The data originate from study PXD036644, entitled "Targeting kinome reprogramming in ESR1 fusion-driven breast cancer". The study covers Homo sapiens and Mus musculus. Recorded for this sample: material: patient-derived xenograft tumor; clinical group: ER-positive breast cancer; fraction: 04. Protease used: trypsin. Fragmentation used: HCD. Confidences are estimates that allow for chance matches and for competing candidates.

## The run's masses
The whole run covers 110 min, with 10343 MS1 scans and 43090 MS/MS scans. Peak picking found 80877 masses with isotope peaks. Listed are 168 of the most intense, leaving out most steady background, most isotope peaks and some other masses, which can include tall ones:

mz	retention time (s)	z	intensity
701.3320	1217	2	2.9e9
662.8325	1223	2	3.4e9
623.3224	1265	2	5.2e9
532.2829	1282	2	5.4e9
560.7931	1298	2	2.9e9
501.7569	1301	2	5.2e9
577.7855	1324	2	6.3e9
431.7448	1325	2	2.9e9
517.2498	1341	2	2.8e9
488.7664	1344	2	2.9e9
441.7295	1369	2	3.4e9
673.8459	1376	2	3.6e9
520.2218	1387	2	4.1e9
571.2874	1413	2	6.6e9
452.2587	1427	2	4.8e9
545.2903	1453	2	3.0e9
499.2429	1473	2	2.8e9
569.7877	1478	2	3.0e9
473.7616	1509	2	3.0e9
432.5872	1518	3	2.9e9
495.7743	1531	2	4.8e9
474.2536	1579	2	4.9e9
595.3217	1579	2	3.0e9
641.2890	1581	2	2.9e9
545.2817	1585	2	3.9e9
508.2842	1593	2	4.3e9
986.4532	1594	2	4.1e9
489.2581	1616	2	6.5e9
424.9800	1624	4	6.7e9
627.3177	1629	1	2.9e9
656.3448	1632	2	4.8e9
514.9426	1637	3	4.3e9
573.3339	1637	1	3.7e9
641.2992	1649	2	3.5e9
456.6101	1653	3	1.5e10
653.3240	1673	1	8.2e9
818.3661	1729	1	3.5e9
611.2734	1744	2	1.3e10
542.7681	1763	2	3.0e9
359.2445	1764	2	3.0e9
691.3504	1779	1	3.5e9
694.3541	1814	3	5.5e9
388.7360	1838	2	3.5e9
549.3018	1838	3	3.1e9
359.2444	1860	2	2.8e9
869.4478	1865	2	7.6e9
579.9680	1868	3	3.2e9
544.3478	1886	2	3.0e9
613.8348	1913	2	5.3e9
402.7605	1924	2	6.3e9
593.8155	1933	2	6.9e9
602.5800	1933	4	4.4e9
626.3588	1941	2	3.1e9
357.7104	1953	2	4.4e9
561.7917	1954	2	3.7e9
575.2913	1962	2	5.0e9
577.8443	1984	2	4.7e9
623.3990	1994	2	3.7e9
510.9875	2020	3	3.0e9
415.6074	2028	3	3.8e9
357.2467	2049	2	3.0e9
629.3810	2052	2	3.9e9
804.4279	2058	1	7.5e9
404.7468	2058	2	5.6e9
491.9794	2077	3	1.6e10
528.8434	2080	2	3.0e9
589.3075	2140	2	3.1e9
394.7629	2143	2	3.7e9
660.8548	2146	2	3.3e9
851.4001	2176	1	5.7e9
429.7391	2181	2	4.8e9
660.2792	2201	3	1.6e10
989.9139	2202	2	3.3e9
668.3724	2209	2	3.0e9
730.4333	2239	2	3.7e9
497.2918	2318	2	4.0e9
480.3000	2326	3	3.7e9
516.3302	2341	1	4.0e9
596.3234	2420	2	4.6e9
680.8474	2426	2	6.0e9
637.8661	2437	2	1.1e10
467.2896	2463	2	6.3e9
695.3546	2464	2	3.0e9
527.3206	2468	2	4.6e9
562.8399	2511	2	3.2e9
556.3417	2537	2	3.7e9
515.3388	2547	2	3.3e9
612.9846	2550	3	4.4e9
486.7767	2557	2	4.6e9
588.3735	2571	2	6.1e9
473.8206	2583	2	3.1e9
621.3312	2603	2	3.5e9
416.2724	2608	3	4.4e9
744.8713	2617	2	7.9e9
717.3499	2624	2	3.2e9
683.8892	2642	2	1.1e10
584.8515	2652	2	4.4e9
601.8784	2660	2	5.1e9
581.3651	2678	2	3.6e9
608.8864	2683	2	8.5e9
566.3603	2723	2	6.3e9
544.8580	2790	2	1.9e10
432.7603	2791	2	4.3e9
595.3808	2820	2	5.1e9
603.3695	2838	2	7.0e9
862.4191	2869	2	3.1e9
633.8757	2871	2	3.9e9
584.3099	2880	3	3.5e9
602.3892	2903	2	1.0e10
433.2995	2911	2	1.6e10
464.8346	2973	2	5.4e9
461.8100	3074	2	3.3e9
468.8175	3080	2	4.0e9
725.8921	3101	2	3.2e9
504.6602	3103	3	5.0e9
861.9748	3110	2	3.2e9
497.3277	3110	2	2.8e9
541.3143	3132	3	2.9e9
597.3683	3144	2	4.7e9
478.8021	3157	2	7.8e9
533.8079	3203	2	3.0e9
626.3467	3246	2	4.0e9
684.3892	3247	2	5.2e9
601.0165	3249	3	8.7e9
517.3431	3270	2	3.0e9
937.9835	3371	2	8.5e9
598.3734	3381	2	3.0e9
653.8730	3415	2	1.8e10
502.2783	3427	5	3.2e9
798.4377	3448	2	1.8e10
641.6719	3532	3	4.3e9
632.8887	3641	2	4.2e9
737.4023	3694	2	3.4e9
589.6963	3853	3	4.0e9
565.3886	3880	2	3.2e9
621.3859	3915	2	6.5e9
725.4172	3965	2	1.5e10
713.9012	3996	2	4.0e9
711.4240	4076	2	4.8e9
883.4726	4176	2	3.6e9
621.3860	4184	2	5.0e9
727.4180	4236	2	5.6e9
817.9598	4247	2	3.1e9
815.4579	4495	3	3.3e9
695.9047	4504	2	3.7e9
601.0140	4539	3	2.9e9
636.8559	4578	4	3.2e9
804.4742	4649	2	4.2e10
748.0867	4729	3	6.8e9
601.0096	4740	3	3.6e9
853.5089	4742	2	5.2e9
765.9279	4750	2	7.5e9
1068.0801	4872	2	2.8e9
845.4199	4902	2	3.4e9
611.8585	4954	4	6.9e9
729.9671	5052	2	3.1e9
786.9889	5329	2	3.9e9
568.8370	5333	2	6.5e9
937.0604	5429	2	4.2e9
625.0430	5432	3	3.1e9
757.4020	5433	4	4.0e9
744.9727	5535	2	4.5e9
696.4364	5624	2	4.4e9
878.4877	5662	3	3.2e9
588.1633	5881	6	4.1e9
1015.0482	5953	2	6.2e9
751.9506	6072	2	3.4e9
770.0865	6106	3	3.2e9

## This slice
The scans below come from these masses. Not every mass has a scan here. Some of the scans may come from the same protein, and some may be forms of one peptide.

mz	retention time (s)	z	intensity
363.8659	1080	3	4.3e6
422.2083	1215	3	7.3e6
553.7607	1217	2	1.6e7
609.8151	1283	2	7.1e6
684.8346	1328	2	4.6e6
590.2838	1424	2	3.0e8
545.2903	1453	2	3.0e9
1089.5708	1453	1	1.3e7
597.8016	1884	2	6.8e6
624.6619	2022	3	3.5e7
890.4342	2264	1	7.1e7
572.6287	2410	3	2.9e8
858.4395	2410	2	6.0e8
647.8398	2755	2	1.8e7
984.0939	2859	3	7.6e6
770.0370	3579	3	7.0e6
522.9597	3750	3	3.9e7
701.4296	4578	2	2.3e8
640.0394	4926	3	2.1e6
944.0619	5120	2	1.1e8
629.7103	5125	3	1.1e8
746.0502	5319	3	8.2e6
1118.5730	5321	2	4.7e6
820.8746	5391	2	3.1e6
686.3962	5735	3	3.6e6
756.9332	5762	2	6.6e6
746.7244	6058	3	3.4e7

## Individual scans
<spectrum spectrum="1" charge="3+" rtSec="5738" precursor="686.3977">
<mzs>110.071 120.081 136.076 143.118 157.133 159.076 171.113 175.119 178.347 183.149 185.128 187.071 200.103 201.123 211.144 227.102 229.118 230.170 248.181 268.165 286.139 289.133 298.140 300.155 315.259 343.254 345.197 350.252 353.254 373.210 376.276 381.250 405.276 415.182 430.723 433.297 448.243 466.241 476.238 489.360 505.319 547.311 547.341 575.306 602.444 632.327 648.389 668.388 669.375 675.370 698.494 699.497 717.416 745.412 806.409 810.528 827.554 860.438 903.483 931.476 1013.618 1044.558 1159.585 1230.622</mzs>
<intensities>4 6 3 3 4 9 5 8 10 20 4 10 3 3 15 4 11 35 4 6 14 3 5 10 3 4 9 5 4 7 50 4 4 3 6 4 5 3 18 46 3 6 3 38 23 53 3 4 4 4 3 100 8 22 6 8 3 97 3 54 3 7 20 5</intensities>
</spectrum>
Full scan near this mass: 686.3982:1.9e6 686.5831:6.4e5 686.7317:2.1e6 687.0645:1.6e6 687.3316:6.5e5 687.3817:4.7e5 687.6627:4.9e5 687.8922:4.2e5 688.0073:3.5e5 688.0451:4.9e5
Interpretation: [+229.1629]-DMVGLDALDAQPLLK[+229.1629]
Certainty: 90%
Also possible: -
Source protein: Angiotensin-converting enzyme (ACE, P12821, Homo sapiens)
Ion assignments: 376.28 y1 | 489.36 y2 | 602.44 y3 | 699.50 y4 | 350.25 y4^2+ | 827.55 y5 | 1013.62 y7 | 345.20 b1 | 476.24 b2 | 575.31 b3 | 632.33 b4 | 745.41 b5 | 860.44 b6 | 931.48 b7 | 1044.56 b8 | 1159.59 b9 | 1230.62 b10 | 810.53 y5-NH3 | 448.24 a2 | 547.31 a3 | 717.42 a5 | 903.48 a7 | 143.12 internal GL-CO | 157.13 internal AL-CO | 159.08 internal DA-CO | 171.11 internal GL | 183.15 internal PL-CO | 185.13 internal AL | 187.07 internal DA | 200.10 internal AQ | 201.12 internal LD-CO | 211.14 internal PL | 229.12 internal LD | 286.14 internal GLD | 300.16 internal LDA | 415.18 internal DALD | 230.17 intact tag

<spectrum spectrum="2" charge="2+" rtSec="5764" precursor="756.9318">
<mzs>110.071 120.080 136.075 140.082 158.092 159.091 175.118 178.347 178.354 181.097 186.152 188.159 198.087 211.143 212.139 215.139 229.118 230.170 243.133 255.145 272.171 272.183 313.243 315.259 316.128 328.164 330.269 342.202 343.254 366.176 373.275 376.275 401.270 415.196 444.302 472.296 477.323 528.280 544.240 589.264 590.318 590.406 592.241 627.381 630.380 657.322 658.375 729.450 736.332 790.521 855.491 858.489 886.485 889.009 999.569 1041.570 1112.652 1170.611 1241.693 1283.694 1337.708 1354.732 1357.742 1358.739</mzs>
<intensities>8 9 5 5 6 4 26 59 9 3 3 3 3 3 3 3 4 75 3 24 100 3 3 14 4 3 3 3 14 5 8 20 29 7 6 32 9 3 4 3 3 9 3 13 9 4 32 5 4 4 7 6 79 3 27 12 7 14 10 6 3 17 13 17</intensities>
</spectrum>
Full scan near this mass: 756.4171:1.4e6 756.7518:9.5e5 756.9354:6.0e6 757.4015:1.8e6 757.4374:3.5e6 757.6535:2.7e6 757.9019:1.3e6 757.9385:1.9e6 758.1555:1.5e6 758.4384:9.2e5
Interpretation: [+229.1629]-LEWVEIIEPR
Certainty: 99%
Also possible: -
Source protein: Rho GTPase-activating protein 39 (ARHGAP39, Q9C0H5, Homo sapiens)
Ion assignments: 175.12 y1 | 272.17 y2 | 627.38 y5 | 855.49 y7 | 1041.57 y8 | 1170.61 y9 | 343.25 b1 | 472.30 b2 | 658.38 b3 | 886.49 b5 | 999.57 b6 | 1112.65 b7 | 1241.69 b8 | 158.09 y1-NH3 | 255.15 y2-NH3 | 315.26 a1 | 444.30 a2 | 630.38 a3 | 858.49 a5 | 215.14 internal EI-CO | 229.12 internal VE | 243.13 internal EI | 316.13 internal EW | 342.20 internal VEI | 415.20 internal EWV | 528.28 internal WVEI | 544.24 internal EWVE | 159.09 immonium W | 230.17 intact tag

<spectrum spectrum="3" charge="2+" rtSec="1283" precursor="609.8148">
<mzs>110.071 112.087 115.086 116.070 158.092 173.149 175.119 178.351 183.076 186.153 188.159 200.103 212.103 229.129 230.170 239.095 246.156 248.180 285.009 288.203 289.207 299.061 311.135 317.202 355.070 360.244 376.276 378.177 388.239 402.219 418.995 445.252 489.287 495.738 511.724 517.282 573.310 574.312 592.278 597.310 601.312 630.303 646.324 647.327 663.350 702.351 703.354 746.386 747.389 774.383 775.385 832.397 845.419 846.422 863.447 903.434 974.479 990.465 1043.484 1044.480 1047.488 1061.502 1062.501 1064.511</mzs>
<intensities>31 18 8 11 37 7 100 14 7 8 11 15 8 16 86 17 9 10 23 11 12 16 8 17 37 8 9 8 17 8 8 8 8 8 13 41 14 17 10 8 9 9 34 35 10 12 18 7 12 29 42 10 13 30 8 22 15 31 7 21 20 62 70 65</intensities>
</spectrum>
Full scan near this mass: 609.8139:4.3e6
Interpretation: [+229.1629]-SAEEQAQAR
Certainty: 99%
Also possible: -
Source protein: Plectin (PLEC, Q15149, Homo sapiens)
Ion assignments: 175.12 y1 | 246.16 y2 | 445.25 y4 | 573.31 y5 | 702.35 y6 | 317.20 b1 | 388.24 b2 | 517.28 b3 | 646.32 b4 | 774.38 b5 | 845.42 b6 | 158.09 y1-NH3 | 229.13 y2-NH3 | 289.21 a1 | 360.24 a2 | 489.29 a3 | 746.39 a5 | 112.09 immonium R-NH3 | 230.17 intact tag

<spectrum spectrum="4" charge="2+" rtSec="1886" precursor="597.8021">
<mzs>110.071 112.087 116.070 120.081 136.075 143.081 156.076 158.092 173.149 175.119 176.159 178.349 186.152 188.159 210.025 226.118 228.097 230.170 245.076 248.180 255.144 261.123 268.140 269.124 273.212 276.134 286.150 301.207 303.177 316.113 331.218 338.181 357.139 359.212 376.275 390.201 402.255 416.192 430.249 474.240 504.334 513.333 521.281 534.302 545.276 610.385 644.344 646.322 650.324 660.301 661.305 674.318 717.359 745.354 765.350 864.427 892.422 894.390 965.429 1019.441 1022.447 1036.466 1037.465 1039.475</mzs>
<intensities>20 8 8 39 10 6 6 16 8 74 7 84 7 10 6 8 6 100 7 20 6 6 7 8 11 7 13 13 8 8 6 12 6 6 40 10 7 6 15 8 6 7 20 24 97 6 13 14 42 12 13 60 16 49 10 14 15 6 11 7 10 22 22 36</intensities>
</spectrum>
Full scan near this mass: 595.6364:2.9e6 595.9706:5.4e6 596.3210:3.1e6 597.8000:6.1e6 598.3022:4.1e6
Interpretation: [+229.1629]-AEDEAFQR
Certainty: 99%
Also possible: -
Source protein: Plectin (PLEC, Q15149, Homo sapiens)
Ion assignments: 175.12 y1 | 303.18 y2 | 521.28 y4 | 650.32 y5 | 765.35 y6 | 894.39 y7 | 301.21 b1 | 430.25 b2 | 545.28 b3 | 674.32 b4 | 745.35 b5 | 892.42 b6 | 158.09 y1-NH3 | 286.15 y2-NH3 | 273.21 a1 | 402.26 a2 | 646.32 a4 | 717.36 a5 | 864.43 a6 | 245.08 internal ED | 276.13 internal FQ | 316.11 internal DEA | 112.09 immonium R-NH3 | 120.08 immonium F | 230.17 intact tag

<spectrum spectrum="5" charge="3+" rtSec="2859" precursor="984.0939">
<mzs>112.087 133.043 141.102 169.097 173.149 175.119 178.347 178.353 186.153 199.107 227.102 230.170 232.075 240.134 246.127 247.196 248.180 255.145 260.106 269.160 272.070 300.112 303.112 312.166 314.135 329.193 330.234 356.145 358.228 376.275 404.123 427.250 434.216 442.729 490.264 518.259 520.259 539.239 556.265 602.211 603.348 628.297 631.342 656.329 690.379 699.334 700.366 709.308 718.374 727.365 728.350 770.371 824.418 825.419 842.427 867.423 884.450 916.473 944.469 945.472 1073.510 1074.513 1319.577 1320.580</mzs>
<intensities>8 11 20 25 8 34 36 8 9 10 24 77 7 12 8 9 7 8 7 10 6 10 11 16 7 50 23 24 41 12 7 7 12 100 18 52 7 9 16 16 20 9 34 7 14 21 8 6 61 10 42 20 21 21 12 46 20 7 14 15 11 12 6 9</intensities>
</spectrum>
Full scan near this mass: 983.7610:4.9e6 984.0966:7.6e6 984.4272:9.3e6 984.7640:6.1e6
Interpretation: [+229.1629]-QC[+57.0215]LSPEEMDVDEC[+57.0215]QDPAAC[+57.0215]RPGR with an M+1 precursor
Certainty: 65%
Also possible: [+229.1629]-QC[+57.0215]LSPEEMDVDEC[+57.0215]Q[+0.9840]DPAAC[+57.0215]RPGR [25%]
A deamidated peptide is hard to tell from a heavier isotope of the unmodified one.
Source protein: Latent-transforming growth factor beta-binding protein 3 (LTBP3, Q9NS15, Homo sapiens)
Ion assignments (first sequence): 175.12 y1 | 329.19 y3 | 884.45 y8 | 442.73 y8^2+ | 358.23 b1 | 518.26 b2 | 631.34 b3 | 718.37 b4 | 944.47 b6 | 1073.51 b7 | 1319.58 b9 | 312.17 y3-NH3 | 628.30 y5-NH3 | 699.33 y6-NH3 | 770.37 y7-NH3 | 867.42 y8-NH3 | 434.22 y8-NH3^2+ | 700.37 b4-H2O | 330.23 a1 | 490.26 a2 | 603.35 a3 | 690.38 a4 | 916.47 a6 | 141.10 internal PA-CO | 169.10 internal PA | 199.11 internal PE-CO | 227.10 internal PE | 232.08 internal AC[+57.0215] | 240.13 internal PAA | 303.11 internal AAC[+57.0215] | 314.14 internal SPE | 356.15 internal PEE | 404.12 internal C[+57.0215]QD | 556.27 internal PAAC[+57.0215]R | 602.21 internal PEEMD | 112.09 immonium R-NH3 | 133.04 immonium C(cam) | 230.17 intact tag | 945.47 b6 isotope | 1074.51 b7 isotope | 1320.58 b9 isotope

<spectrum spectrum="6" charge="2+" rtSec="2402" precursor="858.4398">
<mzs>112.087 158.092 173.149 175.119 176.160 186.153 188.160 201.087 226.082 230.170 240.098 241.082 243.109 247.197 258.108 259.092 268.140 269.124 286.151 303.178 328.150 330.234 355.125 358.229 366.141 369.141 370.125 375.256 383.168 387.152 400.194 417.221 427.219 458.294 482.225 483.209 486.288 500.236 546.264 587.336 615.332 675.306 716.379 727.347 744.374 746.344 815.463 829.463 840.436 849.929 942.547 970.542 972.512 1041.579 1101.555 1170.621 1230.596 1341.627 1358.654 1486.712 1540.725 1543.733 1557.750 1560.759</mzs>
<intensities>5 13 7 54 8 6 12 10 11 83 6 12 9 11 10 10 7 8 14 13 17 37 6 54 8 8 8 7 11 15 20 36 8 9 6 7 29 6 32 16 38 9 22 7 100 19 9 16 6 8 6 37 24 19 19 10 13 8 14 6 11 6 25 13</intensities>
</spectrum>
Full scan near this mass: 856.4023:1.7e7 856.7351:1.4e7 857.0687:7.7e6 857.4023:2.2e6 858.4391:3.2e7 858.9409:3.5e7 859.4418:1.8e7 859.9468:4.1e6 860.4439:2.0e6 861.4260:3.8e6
Interpretation: [+229.1629]-QQEELLAEENQR
Certainty: 99%
Also possible: -
Source protein: Plectin (PLEC, Q15149, Homo sapiens)
Ion assignments: 175.12 y1 | 303.18 y2 | 417.22 y3 | 546.26 y4 | 675.31 y5 | 746.34 y6 | 972.51 y8 | 1101.56 y9 | 1230.60 y10 | 1358.65 y11 | 358.23 b1 | 486.29 b2 | 615.33 b3 | 744.37 b4 | 970.54 b6 | 1041.58 b7 | 1170.62 b8 | 158.09 y1-NH3 | 286.15 y2-NH3 | 400.19 y3-NH3 | 1341.63 y11-NH3 | 727.35 b4-NH3 | 840.44 b5-NH3 | 330.23 a1 | 458.29 a2 | 587.34 a3 | 716.38 a4 | 942.55 a6 | 849.93 p-NH3^2+ | 201.09 internal AE | 240.10 internal QE-H2O | 241.08 internal EE-H2O | 243.11 internal NQ | 258.11 internal QE | 259.09 internal EE | 369.14 internal QEE-H2O | 387.15 internal QEE | 500.24 internal QEEL | 112.09 immonium R-NH3 | 230.17 intact tag

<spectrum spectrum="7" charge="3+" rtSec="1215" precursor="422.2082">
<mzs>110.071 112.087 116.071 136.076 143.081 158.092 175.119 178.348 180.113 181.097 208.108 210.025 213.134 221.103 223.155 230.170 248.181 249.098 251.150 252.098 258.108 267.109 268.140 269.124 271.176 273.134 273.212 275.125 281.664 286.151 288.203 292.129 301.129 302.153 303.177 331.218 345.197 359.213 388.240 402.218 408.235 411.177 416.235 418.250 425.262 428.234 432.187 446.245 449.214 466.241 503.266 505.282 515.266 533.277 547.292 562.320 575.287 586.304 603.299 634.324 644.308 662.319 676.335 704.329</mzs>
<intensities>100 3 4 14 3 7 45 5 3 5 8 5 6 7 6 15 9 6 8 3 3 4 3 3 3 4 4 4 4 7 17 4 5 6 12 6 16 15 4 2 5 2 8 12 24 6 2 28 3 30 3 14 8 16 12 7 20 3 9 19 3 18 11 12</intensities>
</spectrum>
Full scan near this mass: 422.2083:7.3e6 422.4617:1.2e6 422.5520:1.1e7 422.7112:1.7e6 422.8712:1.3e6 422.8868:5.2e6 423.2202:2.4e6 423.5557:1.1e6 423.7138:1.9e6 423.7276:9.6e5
Interpretation: [+229.1629]-ESSEHYQR
Certainty: 99%
Also possible: -
Source protein: Coiled-coil domain-containing protein 77 (CCDC77, Q9BR77, Homo sapiens)
Ion assignments: 175.12 y1 | 303.18 y2 | 466.24 y3 | 603.30 y4 | 302.15 y4^2+ | 359.21 b1 | 446.25 b2 | 533.28 b3 | 662.32 b4 | 158.09 y1-NH3 | 286.15 y2-NH3 | 449.21 y3-NH3 | 428.23 b2-H2O | 515.27 b3-H2O | 644.31 b4-H2O | 331.22 a1 | 418.25 a2 | 505.28 a3 | 634.32 a4 | 249.10 internal EH-H2O | 267.11 internal EH | 273.13 internal HY-CO | 292.13 internal YQ | 301.13 internal HY | 110.07 immonium H | 112.09 immonium R-NH3 | 136.08 immonium Y | 230.17 intact tag

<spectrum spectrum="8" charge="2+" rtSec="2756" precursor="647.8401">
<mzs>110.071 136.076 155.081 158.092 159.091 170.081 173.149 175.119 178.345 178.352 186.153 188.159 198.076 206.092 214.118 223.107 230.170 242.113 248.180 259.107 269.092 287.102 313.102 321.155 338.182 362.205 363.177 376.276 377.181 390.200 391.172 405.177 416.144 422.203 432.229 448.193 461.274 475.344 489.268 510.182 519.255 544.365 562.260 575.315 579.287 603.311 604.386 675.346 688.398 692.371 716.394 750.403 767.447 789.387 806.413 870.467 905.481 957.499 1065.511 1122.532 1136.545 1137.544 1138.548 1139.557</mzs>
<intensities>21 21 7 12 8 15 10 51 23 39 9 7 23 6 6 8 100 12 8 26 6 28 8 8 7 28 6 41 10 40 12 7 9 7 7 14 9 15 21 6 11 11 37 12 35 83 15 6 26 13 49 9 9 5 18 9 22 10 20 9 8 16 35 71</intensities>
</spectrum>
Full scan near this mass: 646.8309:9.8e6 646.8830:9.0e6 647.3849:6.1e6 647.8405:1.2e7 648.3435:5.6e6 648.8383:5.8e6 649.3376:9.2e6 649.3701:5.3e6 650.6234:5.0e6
Interpretation: [+229.1629]-C[+57.0215]VNLPGSYR
Certainty: 99%
Also possible: -
Source protein: Latent-transforming growth factor beta-binding protein 3 (LTBP3, Q9NS15, Homo sapiens)
Ion assignments: 175.12 y1 | 338.18 y2 | 579.29 y5 | 692.37 y6 | 806.41 y7 | 905.48 y8 | 390.20 b1 | 489.27 b2 | 603.31 b3 | 716.39 b4 | 870.47 b6 | 957.50 b7 | 158.09 y1-NH3 | 321.16 y2-NH3 | 562.26 y5-NH3 | 675.35 y6-NH3 | 789.39 y7-NH3 | 362.21 a1 | 461.27 a2 | 575.32 a3 | 688.40 a4 | 155.08 internal PG | 214.12 internal VN | 242.11 internal PGS | 405.18 internal PGSY | 136.08 immonium Y | 230.17 intact tag

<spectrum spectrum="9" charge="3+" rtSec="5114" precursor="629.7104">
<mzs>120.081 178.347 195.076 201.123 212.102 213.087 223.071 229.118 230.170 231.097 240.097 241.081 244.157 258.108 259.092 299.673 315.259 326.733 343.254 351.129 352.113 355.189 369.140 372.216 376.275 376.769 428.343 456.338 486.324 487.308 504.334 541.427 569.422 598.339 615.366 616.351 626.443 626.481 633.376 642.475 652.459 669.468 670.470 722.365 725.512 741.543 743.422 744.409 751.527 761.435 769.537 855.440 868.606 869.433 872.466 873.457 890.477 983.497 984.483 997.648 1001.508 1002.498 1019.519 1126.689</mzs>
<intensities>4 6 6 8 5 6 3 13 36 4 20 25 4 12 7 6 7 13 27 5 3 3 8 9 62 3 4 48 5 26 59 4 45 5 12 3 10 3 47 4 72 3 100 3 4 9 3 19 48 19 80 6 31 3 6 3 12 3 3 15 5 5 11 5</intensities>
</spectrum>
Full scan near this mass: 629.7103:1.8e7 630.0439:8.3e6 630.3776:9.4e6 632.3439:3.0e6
Interpretation: [+229.1629]-IIITVVEEQEQK[+229.1629]
Certainty: 99%
Also possible: -
Source protein: Plectin (PLEC, Q15149, Homo sapiens)
Ion assignments: 376.28 y1 | 504.33 y2 | 633.38 y3 | 761.44 y4 | 890.48 y5 | 1019.52 y6 | 343.25 b1 | 456.34 b2 | 569.42 b3 | 670.47 b4 | 769.54 b5 | 868.61 b6 | 997.65 b7 | 1126.69 b8 | 486.32 y2-H2O | 487.31 y2-NH3 | 244.16 y2-NH3^2+ | 615.37 y3-H2O | 616.35 y3-NH3 | 743.42 y4-H2O | 744.41 y4-NH3 | 372.22 y4-H2O^2+ | 872.47 y5-H2O | 873.46 y5-NH3 | 1001.51 y6-H2O | 1002.50 y6-NH3 | 652.46 b4-H2O | 751.53 b5-H2O | 315.26 a1 | 428.34 a2 | 541.43 a3 | 642.48 a4 | 741.54 a5 | 201.12 internal TV | 229.12 internal VE | 231.10 internal EE-CO | 240.10 internal EQ-H2O | 241.08 internal EE-H2O | 258.11 internal EQ | 259.09 internal EE | 230.17 intact tag

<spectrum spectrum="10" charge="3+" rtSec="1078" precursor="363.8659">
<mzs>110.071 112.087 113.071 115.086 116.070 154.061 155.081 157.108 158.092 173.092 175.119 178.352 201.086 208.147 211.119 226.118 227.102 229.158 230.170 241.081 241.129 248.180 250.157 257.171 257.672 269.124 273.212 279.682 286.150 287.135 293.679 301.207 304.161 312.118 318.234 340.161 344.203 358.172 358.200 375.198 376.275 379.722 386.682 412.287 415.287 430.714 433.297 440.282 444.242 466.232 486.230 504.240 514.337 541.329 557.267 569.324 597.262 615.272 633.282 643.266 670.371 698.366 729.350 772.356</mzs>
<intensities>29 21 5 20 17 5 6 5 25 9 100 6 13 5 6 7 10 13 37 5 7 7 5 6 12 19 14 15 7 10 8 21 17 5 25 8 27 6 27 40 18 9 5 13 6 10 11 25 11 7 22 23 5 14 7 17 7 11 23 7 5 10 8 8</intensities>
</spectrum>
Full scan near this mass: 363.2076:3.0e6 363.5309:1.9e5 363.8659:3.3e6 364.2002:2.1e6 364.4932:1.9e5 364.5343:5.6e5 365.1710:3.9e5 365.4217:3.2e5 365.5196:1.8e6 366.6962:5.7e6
Interpretation: [+229.1629]-AREEAER
Certainty: 99%
Also possible: -
Source protein: Plectin (PLEC, Q15149, Homo sapiens) (or a close relative)
Ion assignments: 175.12 y1 | 304.16 y2 | 375.20 y3 | 504.24 y4 | 633.28 y5 | 301.21 b1 | 229.16 b2^2+ | 293.68 b3^2+ | 358.20 b4^2+ | 157.11 y1-H2O | 158.09 y1-NH3 | 286.15 y2-H2O | 287.14 y2-NH3 | 358.17 y3-NH3 | 486.23 y4-H2O | 615.27 y5-H2O | 772.36 y6-NH3 | 386.68 y6-NH3^2+ | 440.28 b2-NH3 | 569.32 b3-NH3 | 698.37 b4-NH3 | 273.21 a1 | 173.09 internal EA-CO | 201.09 internal EA | 112.09 immonium R-NH3 | 230.17 intact tag

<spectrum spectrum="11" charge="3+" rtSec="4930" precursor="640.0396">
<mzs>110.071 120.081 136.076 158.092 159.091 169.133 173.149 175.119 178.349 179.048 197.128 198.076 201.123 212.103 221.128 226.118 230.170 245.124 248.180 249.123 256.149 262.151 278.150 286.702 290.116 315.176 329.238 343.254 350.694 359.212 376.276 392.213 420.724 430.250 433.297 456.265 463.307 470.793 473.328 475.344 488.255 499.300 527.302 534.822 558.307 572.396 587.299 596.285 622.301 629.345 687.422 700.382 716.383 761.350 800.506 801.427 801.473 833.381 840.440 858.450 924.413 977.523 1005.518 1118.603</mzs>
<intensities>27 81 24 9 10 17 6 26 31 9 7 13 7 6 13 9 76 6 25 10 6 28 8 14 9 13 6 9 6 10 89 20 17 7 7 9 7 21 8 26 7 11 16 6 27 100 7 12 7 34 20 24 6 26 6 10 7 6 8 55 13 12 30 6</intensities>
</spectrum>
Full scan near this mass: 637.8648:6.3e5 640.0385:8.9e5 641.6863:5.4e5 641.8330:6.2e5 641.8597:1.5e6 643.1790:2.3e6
Interpretation: [+229.1629]-EAQAATGFLLDPVK[+229.1629]
Certainty: 99%
Also possible: -
Source protein: Plectin (PLEC, Q15149, Homo sapiens)
Ion assignments: 376.28 y1 | 475.34 y2 | 572.40 y3 | 286.70 y3^2+ | 687.42 y4 | 800.51 y5 | 359.21 b1 | 430.25 b2 | 558.31 b3 | 629.35 b4 | 700.38 b5 | 801.43 b6 | 858.45 b7 | 1005.52 b8 | 1118.60 b9 | 840.44 b7-H2O | 977.52 a8 | 169.13 internal PV-CO | 197.13 internal PV | 120.08 immonium F | 230.17 intact tag

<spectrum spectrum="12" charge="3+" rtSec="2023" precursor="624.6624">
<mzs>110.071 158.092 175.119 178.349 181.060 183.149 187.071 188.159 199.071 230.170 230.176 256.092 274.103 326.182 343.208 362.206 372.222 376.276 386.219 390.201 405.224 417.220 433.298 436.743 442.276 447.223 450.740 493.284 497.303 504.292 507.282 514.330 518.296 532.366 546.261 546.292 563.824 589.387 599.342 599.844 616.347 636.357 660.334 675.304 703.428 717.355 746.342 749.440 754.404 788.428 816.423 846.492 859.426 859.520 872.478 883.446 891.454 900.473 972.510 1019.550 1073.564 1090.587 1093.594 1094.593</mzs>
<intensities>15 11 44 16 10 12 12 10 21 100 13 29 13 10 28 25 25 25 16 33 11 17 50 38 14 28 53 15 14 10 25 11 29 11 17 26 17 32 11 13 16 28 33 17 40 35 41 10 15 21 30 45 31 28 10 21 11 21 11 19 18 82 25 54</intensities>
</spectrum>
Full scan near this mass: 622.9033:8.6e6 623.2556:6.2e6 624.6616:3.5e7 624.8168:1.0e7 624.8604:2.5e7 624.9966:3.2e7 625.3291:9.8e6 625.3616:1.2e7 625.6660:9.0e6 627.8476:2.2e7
Against scan 6, the neutral mass is about 156.10 Da heavier. Shared peaks include scan 6's y1, y3, y4, y5, y6 and y8. Moved by the same mass: scan 6's b1 to 514.33 (b2 here), b4 to 900.47 (b5 here).
Interpretation: [+229.1629]-RQQEELLAEENQR
Certainty: 99%
Also possible: -
Source protein: Plectin (PLEC, Q15149, Homo sapiens)
Ion assignments: 175.12 y1 | 417.22 y3 | 546.26 y4 | 675.30 y5 | 746.34 y6 | 859.43 y7 | 972.51 y8 | 514.33 b2 | 386.22 b4^2+ | 900.47 b5 | 450.74 b5^2+ | 507.28 b6^2+ | 563.82 b7^2+ | 599.34 b8^2+ | 158.09 y1-NH3 | 497.30 b2-NH3 | 754.40 b4-NH3 | 883.45 b5-NH3 | 872.48 a5 | 230.17 intact tag | 599.84 b8^2+ isotope

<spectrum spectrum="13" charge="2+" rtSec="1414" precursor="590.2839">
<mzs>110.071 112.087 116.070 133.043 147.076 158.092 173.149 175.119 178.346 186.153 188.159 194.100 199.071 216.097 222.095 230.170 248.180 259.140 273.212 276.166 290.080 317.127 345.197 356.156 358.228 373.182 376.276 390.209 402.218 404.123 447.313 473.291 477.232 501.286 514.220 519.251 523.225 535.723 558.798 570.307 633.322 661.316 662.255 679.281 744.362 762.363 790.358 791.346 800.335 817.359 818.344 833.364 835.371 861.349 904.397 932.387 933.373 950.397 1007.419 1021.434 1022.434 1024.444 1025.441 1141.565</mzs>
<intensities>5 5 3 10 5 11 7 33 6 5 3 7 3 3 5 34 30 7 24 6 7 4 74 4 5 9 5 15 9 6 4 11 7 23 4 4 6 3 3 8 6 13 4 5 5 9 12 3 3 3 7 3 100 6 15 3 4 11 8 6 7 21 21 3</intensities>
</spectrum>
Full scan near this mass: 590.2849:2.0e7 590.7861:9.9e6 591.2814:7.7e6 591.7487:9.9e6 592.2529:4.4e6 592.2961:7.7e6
Interpretation: [+229.1629]-N[+0.9840]GVC[+57.0215]ENTR
Certainty: 99%
Also possible: -
Source protein: Latent-transforming growth factor beta-binding protein 3 (LTBP3, Q9NS15, Homo sapiens)
Ion assignments: 175.12 y1 | 276.17 y2 | 390.21 y3 | 519.25 y4 | 679.28 y5 | 835.37 y7 | 345.20 b1 | 402.22 b2 | 501.29 b3 | 661.32 b4 | 790.36 b5 | 904.40 b6 | 158.09 y1-NH3 | 259.14 y2-NH3 | 373.18 y3-NH3 | 662.26 y5-NH3 | 817.36 y7-H2O | 818.34 y7-NH3 | 473.29 a3 | 633.32 a4 | 762.36 a5 | 216.10 internal NT | 290.08 internal C[+57.0215]E | 317.13 internal GVC[+57.0215] | 404.12 internal C[+57.0215]EN | 112.09 immonium R-NH3 | 133.04 immonium C(cam) | 230.17 intact tag

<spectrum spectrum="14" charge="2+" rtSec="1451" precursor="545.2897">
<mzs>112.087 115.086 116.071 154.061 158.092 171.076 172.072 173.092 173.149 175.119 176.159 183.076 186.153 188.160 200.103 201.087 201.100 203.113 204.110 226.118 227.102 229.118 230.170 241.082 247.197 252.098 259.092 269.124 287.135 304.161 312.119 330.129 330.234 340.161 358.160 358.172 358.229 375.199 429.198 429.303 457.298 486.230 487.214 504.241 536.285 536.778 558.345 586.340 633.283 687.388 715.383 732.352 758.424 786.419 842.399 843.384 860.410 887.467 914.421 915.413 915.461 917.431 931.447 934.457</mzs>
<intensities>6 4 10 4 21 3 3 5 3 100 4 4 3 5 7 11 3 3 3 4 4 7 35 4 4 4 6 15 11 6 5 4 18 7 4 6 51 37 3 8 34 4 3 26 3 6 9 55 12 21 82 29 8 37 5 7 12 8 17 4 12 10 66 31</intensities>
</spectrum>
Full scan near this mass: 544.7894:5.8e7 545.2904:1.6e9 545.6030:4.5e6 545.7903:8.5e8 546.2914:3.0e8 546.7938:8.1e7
Interpretation: [+229.1629]-QVEEAER
Certainty: 99%
Also possible: -
Source protein: Plectin (PLEC, Q15149, Homo sapiens)
Ion assignments: 175.12 y1 | 304.16 y2 | 375.20 y3 | 504.24 y4 | 633.28 y5 | 732.35 y6 | 358.23 b1 | 457.30 b2 | 586.34 b3 | 715.38 b4 | 786.42 b5 | 915.46 b6 | 158.09 y1-NH3 | 287.14 y2-NH3 | 358.17 y3-NH3 | 486.23 y4-H2O | 487.21 y4-NH3 | 330.23 a1 | 429.30 a2 | 558.35 a3 | 687.39 a4 | 758.42 a5 | 887.47 a6 | 536.29 p-H2O^2+ | 536.78 p-NH3^2+ | 173.09 internal EA-CO | 183.08 internal EA-H2O | 201.09 internal EA | 229.12 internal VE | 241.08 internal EE-H2O | 259.09 internal EE | 312.12 internal EEA-H2O | 330.13 internal EEA | 358.16 internal VEE | 429.20 internal VEEA | 112.09 immonium R-NH3 | 230.17 intact tag

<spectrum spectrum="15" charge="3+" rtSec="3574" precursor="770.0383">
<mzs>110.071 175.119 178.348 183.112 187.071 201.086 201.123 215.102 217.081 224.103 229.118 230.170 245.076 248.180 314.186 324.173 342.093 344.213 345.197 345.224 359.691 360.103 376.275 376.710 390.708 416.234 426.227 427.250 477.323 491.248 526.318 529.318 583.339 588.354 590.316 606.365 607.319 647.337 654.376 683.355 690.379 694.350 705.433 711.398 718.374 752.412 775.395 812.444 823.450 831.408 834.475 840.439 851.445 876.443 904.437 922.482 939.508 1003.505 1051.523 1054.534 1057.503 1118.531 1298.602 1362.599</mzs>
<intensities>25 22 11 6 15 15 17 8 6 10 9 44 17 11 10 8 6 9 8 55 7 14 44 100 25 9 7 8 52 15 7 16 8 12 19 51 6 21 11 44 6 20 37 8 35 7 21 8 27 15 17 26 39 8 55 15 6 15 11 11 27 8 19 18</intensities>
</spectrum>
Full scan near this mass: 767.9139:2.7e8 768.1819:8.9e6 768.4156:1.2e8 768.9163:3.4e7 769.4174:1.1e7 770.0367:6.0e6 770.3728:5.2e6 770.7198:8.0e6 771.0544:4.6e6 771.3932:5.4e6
Interpretation: [+229.1629]-DALD[-18.0106]GPAAEAEPEHSFDGLR
Certainty: 90%
Also possible: -
Source protein: Plectin (PLEC, Q15149, Homo sapiens)
Ion assignments: 175.12 y1 | 345.22 y3 | 607.32 y5 | 694.35 y6 | 831.41 y7 | 1057.50 y9 | 345.20 b1 | 416.23 b2 | 529.32 b3 | 683.36 b5 | 851.45 b7 | 922.48 b8 | 1051.52 b9 | 823.45 a7 | 110.07 immonium H | 230.17 intact tag

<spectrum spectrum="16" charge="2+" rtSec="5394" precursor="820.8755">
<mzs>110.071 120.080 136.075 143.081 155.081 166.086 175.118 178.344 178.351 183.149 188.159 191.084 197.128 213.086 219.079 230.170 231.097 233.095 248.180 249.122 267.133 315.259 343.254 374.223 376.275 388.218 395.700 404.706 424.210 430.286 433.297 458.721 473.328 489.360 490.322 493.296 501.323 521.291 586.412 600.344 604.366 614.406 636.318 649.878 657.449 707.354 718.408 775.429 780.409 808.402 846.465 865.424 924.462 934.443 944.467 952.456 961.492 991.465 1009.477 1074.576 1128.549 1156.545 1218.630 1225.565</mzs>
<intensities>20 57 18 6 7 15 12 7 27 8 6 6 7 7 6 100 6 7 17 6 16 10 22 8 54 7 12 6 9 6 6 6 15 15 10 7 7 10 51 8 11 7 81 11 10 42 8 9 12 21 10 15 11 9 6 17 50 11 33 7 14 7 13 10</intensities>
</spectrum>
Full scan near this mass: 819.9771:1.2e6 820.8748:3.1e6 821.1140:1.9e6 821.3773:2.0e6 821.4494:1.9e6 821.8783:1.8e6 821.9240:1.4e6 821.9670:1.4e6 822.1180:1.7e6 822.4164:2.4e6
Interpretation: [+229.1629]-GSFDATGSGFSMTF
Certainty: 99%
Also possible: -
Source protein: Plectin (PLEC, Q15149, Homo sapiens)
Ion assignments: 166.09 y1 | 267.13 y2 | 374.22 b2 | 521.29 b3 | 636.32 b4 | 707.35 b5 | 808.40 b6 | 865.42 b7 | 952.46 b8 | 1009.48 b9 | 1156.55 b10 | 249.12 y2-H2O | 934.44 b8-H2O | 991.47 b9-H2O | 1225.57 b11-H2O | 493.30 a3 | 780.41 a6 | 924.46 a8 | 1128.55 a10 | 120.08 immonium F | 230.17 intact tag

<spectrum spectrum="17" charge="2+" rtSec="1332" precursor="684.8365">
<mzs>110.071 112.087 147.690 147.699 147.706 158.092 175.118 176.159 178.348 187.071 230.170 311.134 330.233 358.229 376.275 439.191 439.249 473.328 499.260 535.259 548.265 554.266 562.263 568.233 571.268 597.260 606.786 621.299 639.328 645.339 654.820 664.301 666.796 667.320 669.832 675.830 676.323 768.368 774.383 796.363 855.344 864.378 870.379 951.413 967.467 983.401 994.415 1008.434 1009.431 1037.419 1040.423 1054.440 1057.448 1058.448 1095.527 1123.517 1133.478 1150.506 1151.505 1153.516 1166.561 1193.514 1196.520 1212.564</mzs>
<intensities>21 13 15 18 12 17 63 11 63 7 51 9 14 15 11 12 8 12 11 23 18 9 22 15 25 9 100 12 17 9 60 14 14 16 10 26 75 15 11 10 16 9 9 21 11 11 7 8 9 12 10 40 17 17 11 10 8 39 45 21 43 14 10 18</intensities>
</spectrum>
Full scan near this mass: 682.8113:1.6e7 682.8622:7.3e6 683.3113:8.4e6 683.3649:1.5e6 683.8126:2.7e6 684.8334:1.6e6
Relative to scan 3, this peptide measures about 150.04 Da heavier. Shared peaks include scan 3's y1. Shifted by that mass: that scan's b3 to 667.32 (b4 here), b4 to 796.36 (b5 here).
Interpretation: [+229.1629]-QSAEEQAQAR plus a sodium ion in place of a proton (+21.982 Da), site not determined
Certainty: 75%
Also possible: -
Source protein: Plectin (PLEC, Q15149, Homo sapiens), if the peptide is right
Ion assignments: 175.12 y1 | 358.23 b1 | 667.32 b4 | 796.36 b5 | 1123.52 b8 | 158.09 y1-NH3 | 994.42 y9-NH3 | 330.23 a1 | 639.33 a4 | 768.37 a5 | 1095.53 a8 | 675.83 p-H2O^2+ | 676.32 p-NH3^2+ | 112.09 immonium R-NH3 | 230.17 intact tag

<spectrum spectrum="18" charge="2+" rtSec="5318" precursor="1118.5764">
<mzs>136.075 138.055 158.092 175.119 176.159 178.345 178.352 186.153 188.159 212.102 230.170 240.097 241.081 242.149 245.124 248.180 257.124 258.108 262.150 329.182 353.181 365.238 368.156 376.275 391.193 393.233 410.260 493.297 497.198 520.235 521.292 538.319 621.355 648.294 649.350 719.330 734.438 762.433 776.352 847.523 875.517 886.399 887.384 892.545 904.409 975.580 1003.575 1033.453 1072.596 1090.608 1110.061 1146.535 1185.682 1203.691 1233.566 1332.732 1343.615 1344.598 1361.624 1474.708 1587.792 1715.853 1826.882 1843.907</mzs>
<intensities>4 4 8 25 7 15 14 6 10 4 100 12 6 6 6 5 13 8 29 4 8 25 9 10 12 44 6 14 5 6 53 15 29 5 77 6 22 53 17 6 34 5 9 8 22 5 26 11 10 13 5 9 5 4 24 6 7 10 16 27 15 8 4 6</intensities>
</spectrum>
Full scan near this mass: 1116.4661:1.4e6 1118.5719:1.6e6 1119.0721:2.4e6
Interpretation: [+229.1629]-YQQLLQSLEQGAQEESR
Certainty: 99%
Also possible: -
Source protein: Plectin (PLEC, Q15149, Homo sapiens)
Ion assignments: 175.12 y1 | 262.15 y2 | 391.19 y3 | 520.24 y4 | 648.29 y5 | 719.33 y6 | 776.35 y7 | 904.41 y8 | 1033.45 y9 | 1146.54 y10 | 1233.57 y11 | 1361.62 y12 | 1474.71 y13 | 1587.79 y14 | 1715.85 y15 | 1843.91 y16 | 393.23 b1 | 521.29 b2 | 649.35 b3 | 762.43 b4 | 875.52 b5 | 1003.58 b6 | 1090.61 b7 | 1203.69 b8 | 1332.73 b9 | 158.09 y1-NH3 | 245.12 y2-NH3 | 886.40 y8-H2O | 887.38 y8-NH3 | 1343.62 y12-H2O | 1344.60 y12-NH3 | 1826.88 y16-NH3 | 1072.60 b7-H2O | 1185.68 b8-H2O | 365.24 a1 | 493.30 a2 | 621.36 a3 | 734.44 a4 | 847.52 a5 | 975.58 a6 | 1110.06 p-NH3^2+ | 240.10 internal EQ-H2O | 242.15 internal QL | 257.12 internal QQ | 258.11 internal EQ | 329.18 internal LQS | 136.08 immonium Y | 230.17 intact tag

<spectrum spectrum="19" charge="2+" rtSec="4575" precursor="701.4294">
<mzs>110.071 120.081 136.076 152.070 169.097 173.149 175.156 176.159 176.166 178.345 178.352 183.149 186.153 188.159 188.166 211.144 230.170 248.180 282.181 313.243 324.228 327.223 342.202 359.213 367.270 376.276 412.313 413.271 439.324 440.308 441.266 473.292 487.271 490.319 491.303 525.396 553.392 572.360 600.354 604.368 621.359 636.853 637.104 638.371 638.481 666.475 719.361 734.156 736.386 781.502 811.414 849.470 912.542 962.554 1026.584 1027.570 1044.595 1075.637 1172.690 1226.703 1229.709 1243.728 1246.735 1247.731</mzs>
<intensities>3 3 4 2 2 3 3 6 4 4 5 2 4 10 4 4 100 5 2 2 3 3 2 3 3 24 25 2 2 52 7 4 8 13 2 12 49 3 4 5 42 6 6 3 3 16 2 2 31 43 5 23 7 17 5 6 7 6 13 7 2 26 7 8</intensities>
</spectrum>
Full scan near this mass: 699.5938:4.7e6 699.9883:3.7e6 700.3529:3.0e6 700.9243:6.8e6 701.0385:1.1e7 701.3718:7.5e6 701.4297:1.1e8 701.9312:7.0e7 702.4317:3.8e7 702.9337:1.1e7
Interpretation: [+229.1629]-PLLIDMNK[+229.1629]
Certainty: 99%
Also possible: -
Source protein: Plectin (PLEC, Q15149, Homo sapiens)
Ion assignments: 376.28 y1 | 490.32 y2 | 621.36 y3 | 736.39 y4 | 849.47 y5 | 962.55 y6 | 1075.64 y7 | 327.22 b1 | 440.31 b2 | 553.39 b3 | 666.48 b4 | 781.50 b5 | 912.54 b6 | 1026.58 b7 | 473.29 y2-NH3 | 719.36 y4-NH3 | 412.31 a2 | 525.40 a3 | 638.48 a4 | 342.20 internal LID | 230.17 intact tag

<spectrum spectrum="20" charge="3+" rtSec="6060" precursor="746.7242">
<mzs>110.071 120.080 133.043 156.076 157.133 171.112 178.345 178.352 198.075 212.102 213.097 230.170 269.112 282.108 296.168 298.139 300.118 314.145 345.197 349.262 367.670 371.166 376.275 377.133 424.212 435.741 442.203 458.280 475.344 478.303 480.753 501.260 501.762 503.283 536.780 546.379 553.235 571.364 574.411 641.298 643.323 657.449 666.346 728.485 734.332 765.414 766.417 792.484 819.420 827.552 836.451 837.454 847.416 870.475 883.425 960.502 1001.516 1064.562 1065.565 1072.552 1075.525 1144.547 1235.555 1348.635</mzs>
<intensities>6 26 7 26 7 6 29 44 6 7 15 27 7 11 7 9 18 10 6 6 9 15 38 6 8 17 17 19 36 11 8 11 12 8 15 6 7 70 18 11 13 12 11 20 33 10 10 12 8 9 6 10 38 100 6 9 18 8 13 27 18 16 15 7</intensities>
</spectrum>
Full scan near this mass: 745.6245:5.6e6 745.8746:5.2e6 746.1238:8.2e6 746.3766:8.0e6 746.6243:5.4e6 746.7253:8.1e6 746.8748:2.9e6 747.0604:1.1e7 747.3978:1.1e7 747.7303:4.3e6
Interpretation: [+229.1629]-DLLPSDMAVALLEAQAGTGH
Certainty: 99%
Also possible: -
Source protein: Plectin (PLEC, Q15149, Homo sapiens)
Ion assignments: 156.08 y1 | 213.10 y2 | 314.15 y3 | 371.17 y4 | 442.20 y5 | 641.30 y7 | 883.43 y9 | 345.20 b1 | 458.28 b2 | 571.36 b3 | 870.48 b6 | 1001.52 b7 | 1072.55 b8 | 553.24 y6-NH3 | 282.11 internal PSD-H2O | 300.12 internal PSD | 110.07 immonium H | 230.17 intact tag

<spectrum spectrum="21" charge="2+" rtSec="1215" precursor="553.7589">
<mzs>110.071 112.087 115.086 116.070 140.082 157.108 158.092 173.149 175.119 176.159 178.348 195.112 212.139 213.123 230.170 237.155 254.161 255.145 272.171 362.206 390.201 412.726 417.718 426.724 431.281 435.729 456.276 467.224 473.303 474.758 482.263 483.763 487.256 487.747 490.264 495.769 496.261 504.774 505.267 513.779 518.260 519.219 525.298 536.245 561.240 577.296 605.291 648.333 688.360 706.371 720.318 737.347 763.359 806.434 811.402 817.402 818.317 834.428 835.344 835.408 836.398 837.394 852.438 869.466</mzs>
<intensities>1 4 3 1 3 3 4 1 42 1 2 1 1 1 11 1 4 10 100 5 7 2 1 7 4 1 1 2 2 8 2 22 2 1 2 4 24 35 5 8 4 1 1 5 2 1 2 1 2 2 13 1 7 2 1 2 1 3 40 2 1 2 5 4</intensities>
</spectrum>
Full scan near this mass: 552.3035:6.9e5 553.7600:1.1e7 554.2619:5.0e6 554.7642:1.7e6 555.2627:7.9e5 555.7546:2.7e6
Interpretation: [+229.1629]-C[+57.0215]QSDDPR
Certainty: 85%
Also possible: -
Source protein: Rho GTPase-activating protein 39 (ARHGAP39, Q9C0H5, Homo sapiens)
Ion assignments: 175.12 y1 | 272.17 y2 | 390.20 b1 | 518.26 b2 | 605.29 b3 | 720.32 b4 | 835.34 b5 | 157.11 y1-H2O | 158.09 y1-NH3 | 254.16 y2-H2O | 255.15 y2-NH3 | 818.32 b5-NH3 | 362.21 a1 | 490.26 a2 | 577.30 a3 | 112.09 immonium R-NH3 | 230.17 intact tag

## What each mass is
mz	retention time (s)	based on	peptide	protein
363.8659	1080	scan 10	[+229.1629]-AREEAER	PLEC (or a close relative)
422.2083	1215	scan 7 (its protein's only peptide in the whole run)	[+229.1629]-ESSEHYQR	CCDC77 (rests on one peptide)
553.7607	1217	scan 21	[+229.1629]-C[+57.0215]QSDDPR	ARHGAP39
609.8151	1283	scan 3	[+229.1629]-SAEEQAQAR	PLEC
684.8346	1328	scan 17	[+229.1629]-QSAEEQAQAR with a sodium ion in place of a proton (+21.982 Da); the site is not settled (uncertain)	PLEC, if the peptide is right
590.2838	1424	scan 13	[+229.1629]-N[+0.9840]GVC[+57.0215]ENTR	LTBP3
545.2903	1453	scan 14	[+229.1629]-QVEEAER	PLEC
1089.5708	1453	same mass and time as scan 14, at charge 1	[+229.1629]-QVEEAER	PLEC
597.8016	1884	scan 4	[+229.1629]-AEDEAFQR	PLEC
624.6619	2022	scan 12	[+229.1629]-RQQEELLAEENQR	PLEC
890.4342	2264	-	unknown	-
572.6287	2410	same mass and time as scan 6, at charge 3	[+229.1629]-QQEELLAEENQR	PLEC
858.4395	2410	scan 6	[+229.1629]-QQEELLAEENQR	PLEC
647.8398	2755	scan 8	[+229.1629]-C[+57.0215]VNLPGSYR	LTBP3
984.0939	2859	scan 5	[+229.1629]-QC[+57.0215]LSPEEMDVDEC[+57.0215]QDPAAC[+57.0215]RPGR with an M+1 precursor (uncertain)	LTBP3
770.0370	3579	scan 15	[+229.1629]-DALD[-18.0106]GPAAEAEPEHSFDGLR	PLEC
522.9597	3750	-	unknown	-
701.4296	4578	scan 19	[+229.1629]-PLLIDMNK[+229.1629]	PLEC
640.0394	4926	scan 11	[+229.1629]-EAQAATGFLLDPVK[+229.1629]	PLEC
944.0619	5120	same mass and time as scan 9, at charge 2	[+229.1629]-IIITVVEEQEQK[+229.1629]	PLEC
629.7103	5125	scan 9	[+229.1629]-IIITVVEEQEQK[+229.1629]	PLEC
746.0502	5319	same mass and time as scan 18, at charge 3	[+229.1629]-YQQLLQSLEQGAQEESR	PLEC
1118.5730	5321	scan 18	[+229.1629]-YQQLLQSLEQGAQEESR	PLEC
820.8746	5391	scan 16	[+229.1629]-GSFDATGSGFSMTF	PLEC
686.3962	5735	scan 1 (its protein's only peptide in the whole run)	[+229.1629]-DMVGLDALDAQPLLK[+229.1629]	ACE (rests on one peptide)
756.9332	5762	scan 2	[+229.1629]-LEWVEIIEPR	ARHGAP39
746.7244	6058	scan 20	[+229.1629]-DLLPSDMAVALLEAQAGTGH	PLEC

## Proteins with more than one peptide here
- Scans 2 and 21: 2 peptides of Rho GTPase-activating protein 39 (ARHGAP39, Q9C0H5, Homo sapiens). These scans cover residues 28-37 and 1048-1054 of its 1083 residues.
- Scans 3, 4, 6, 9, 10, 11, 12, 14, 15, 16, 18, 19 and 20: 13 peptides of Plectin (PLEC, Q15149, Homo sapiens). These scans cover residues 339-346, 1102-1118, 1760-1766, 2007-2014, 2247-2253, 2257-2265, 2718-2730, 2768-2787, 3095-3106, 3184-3203, 3862-3875 and 4641-4654 of its 4684 residues. 1 of the peptides could also come from a close relative. Scan 17 may belong here too.
- Scans 5, 8 and 13: 3 peptides of Latent-transforming growth factor beta-binding protein 3 (LTBP3, Q9NS15, Homo sapiens). These scans cover residues 1048-1055 and 1074-1105 of its 1303 residues.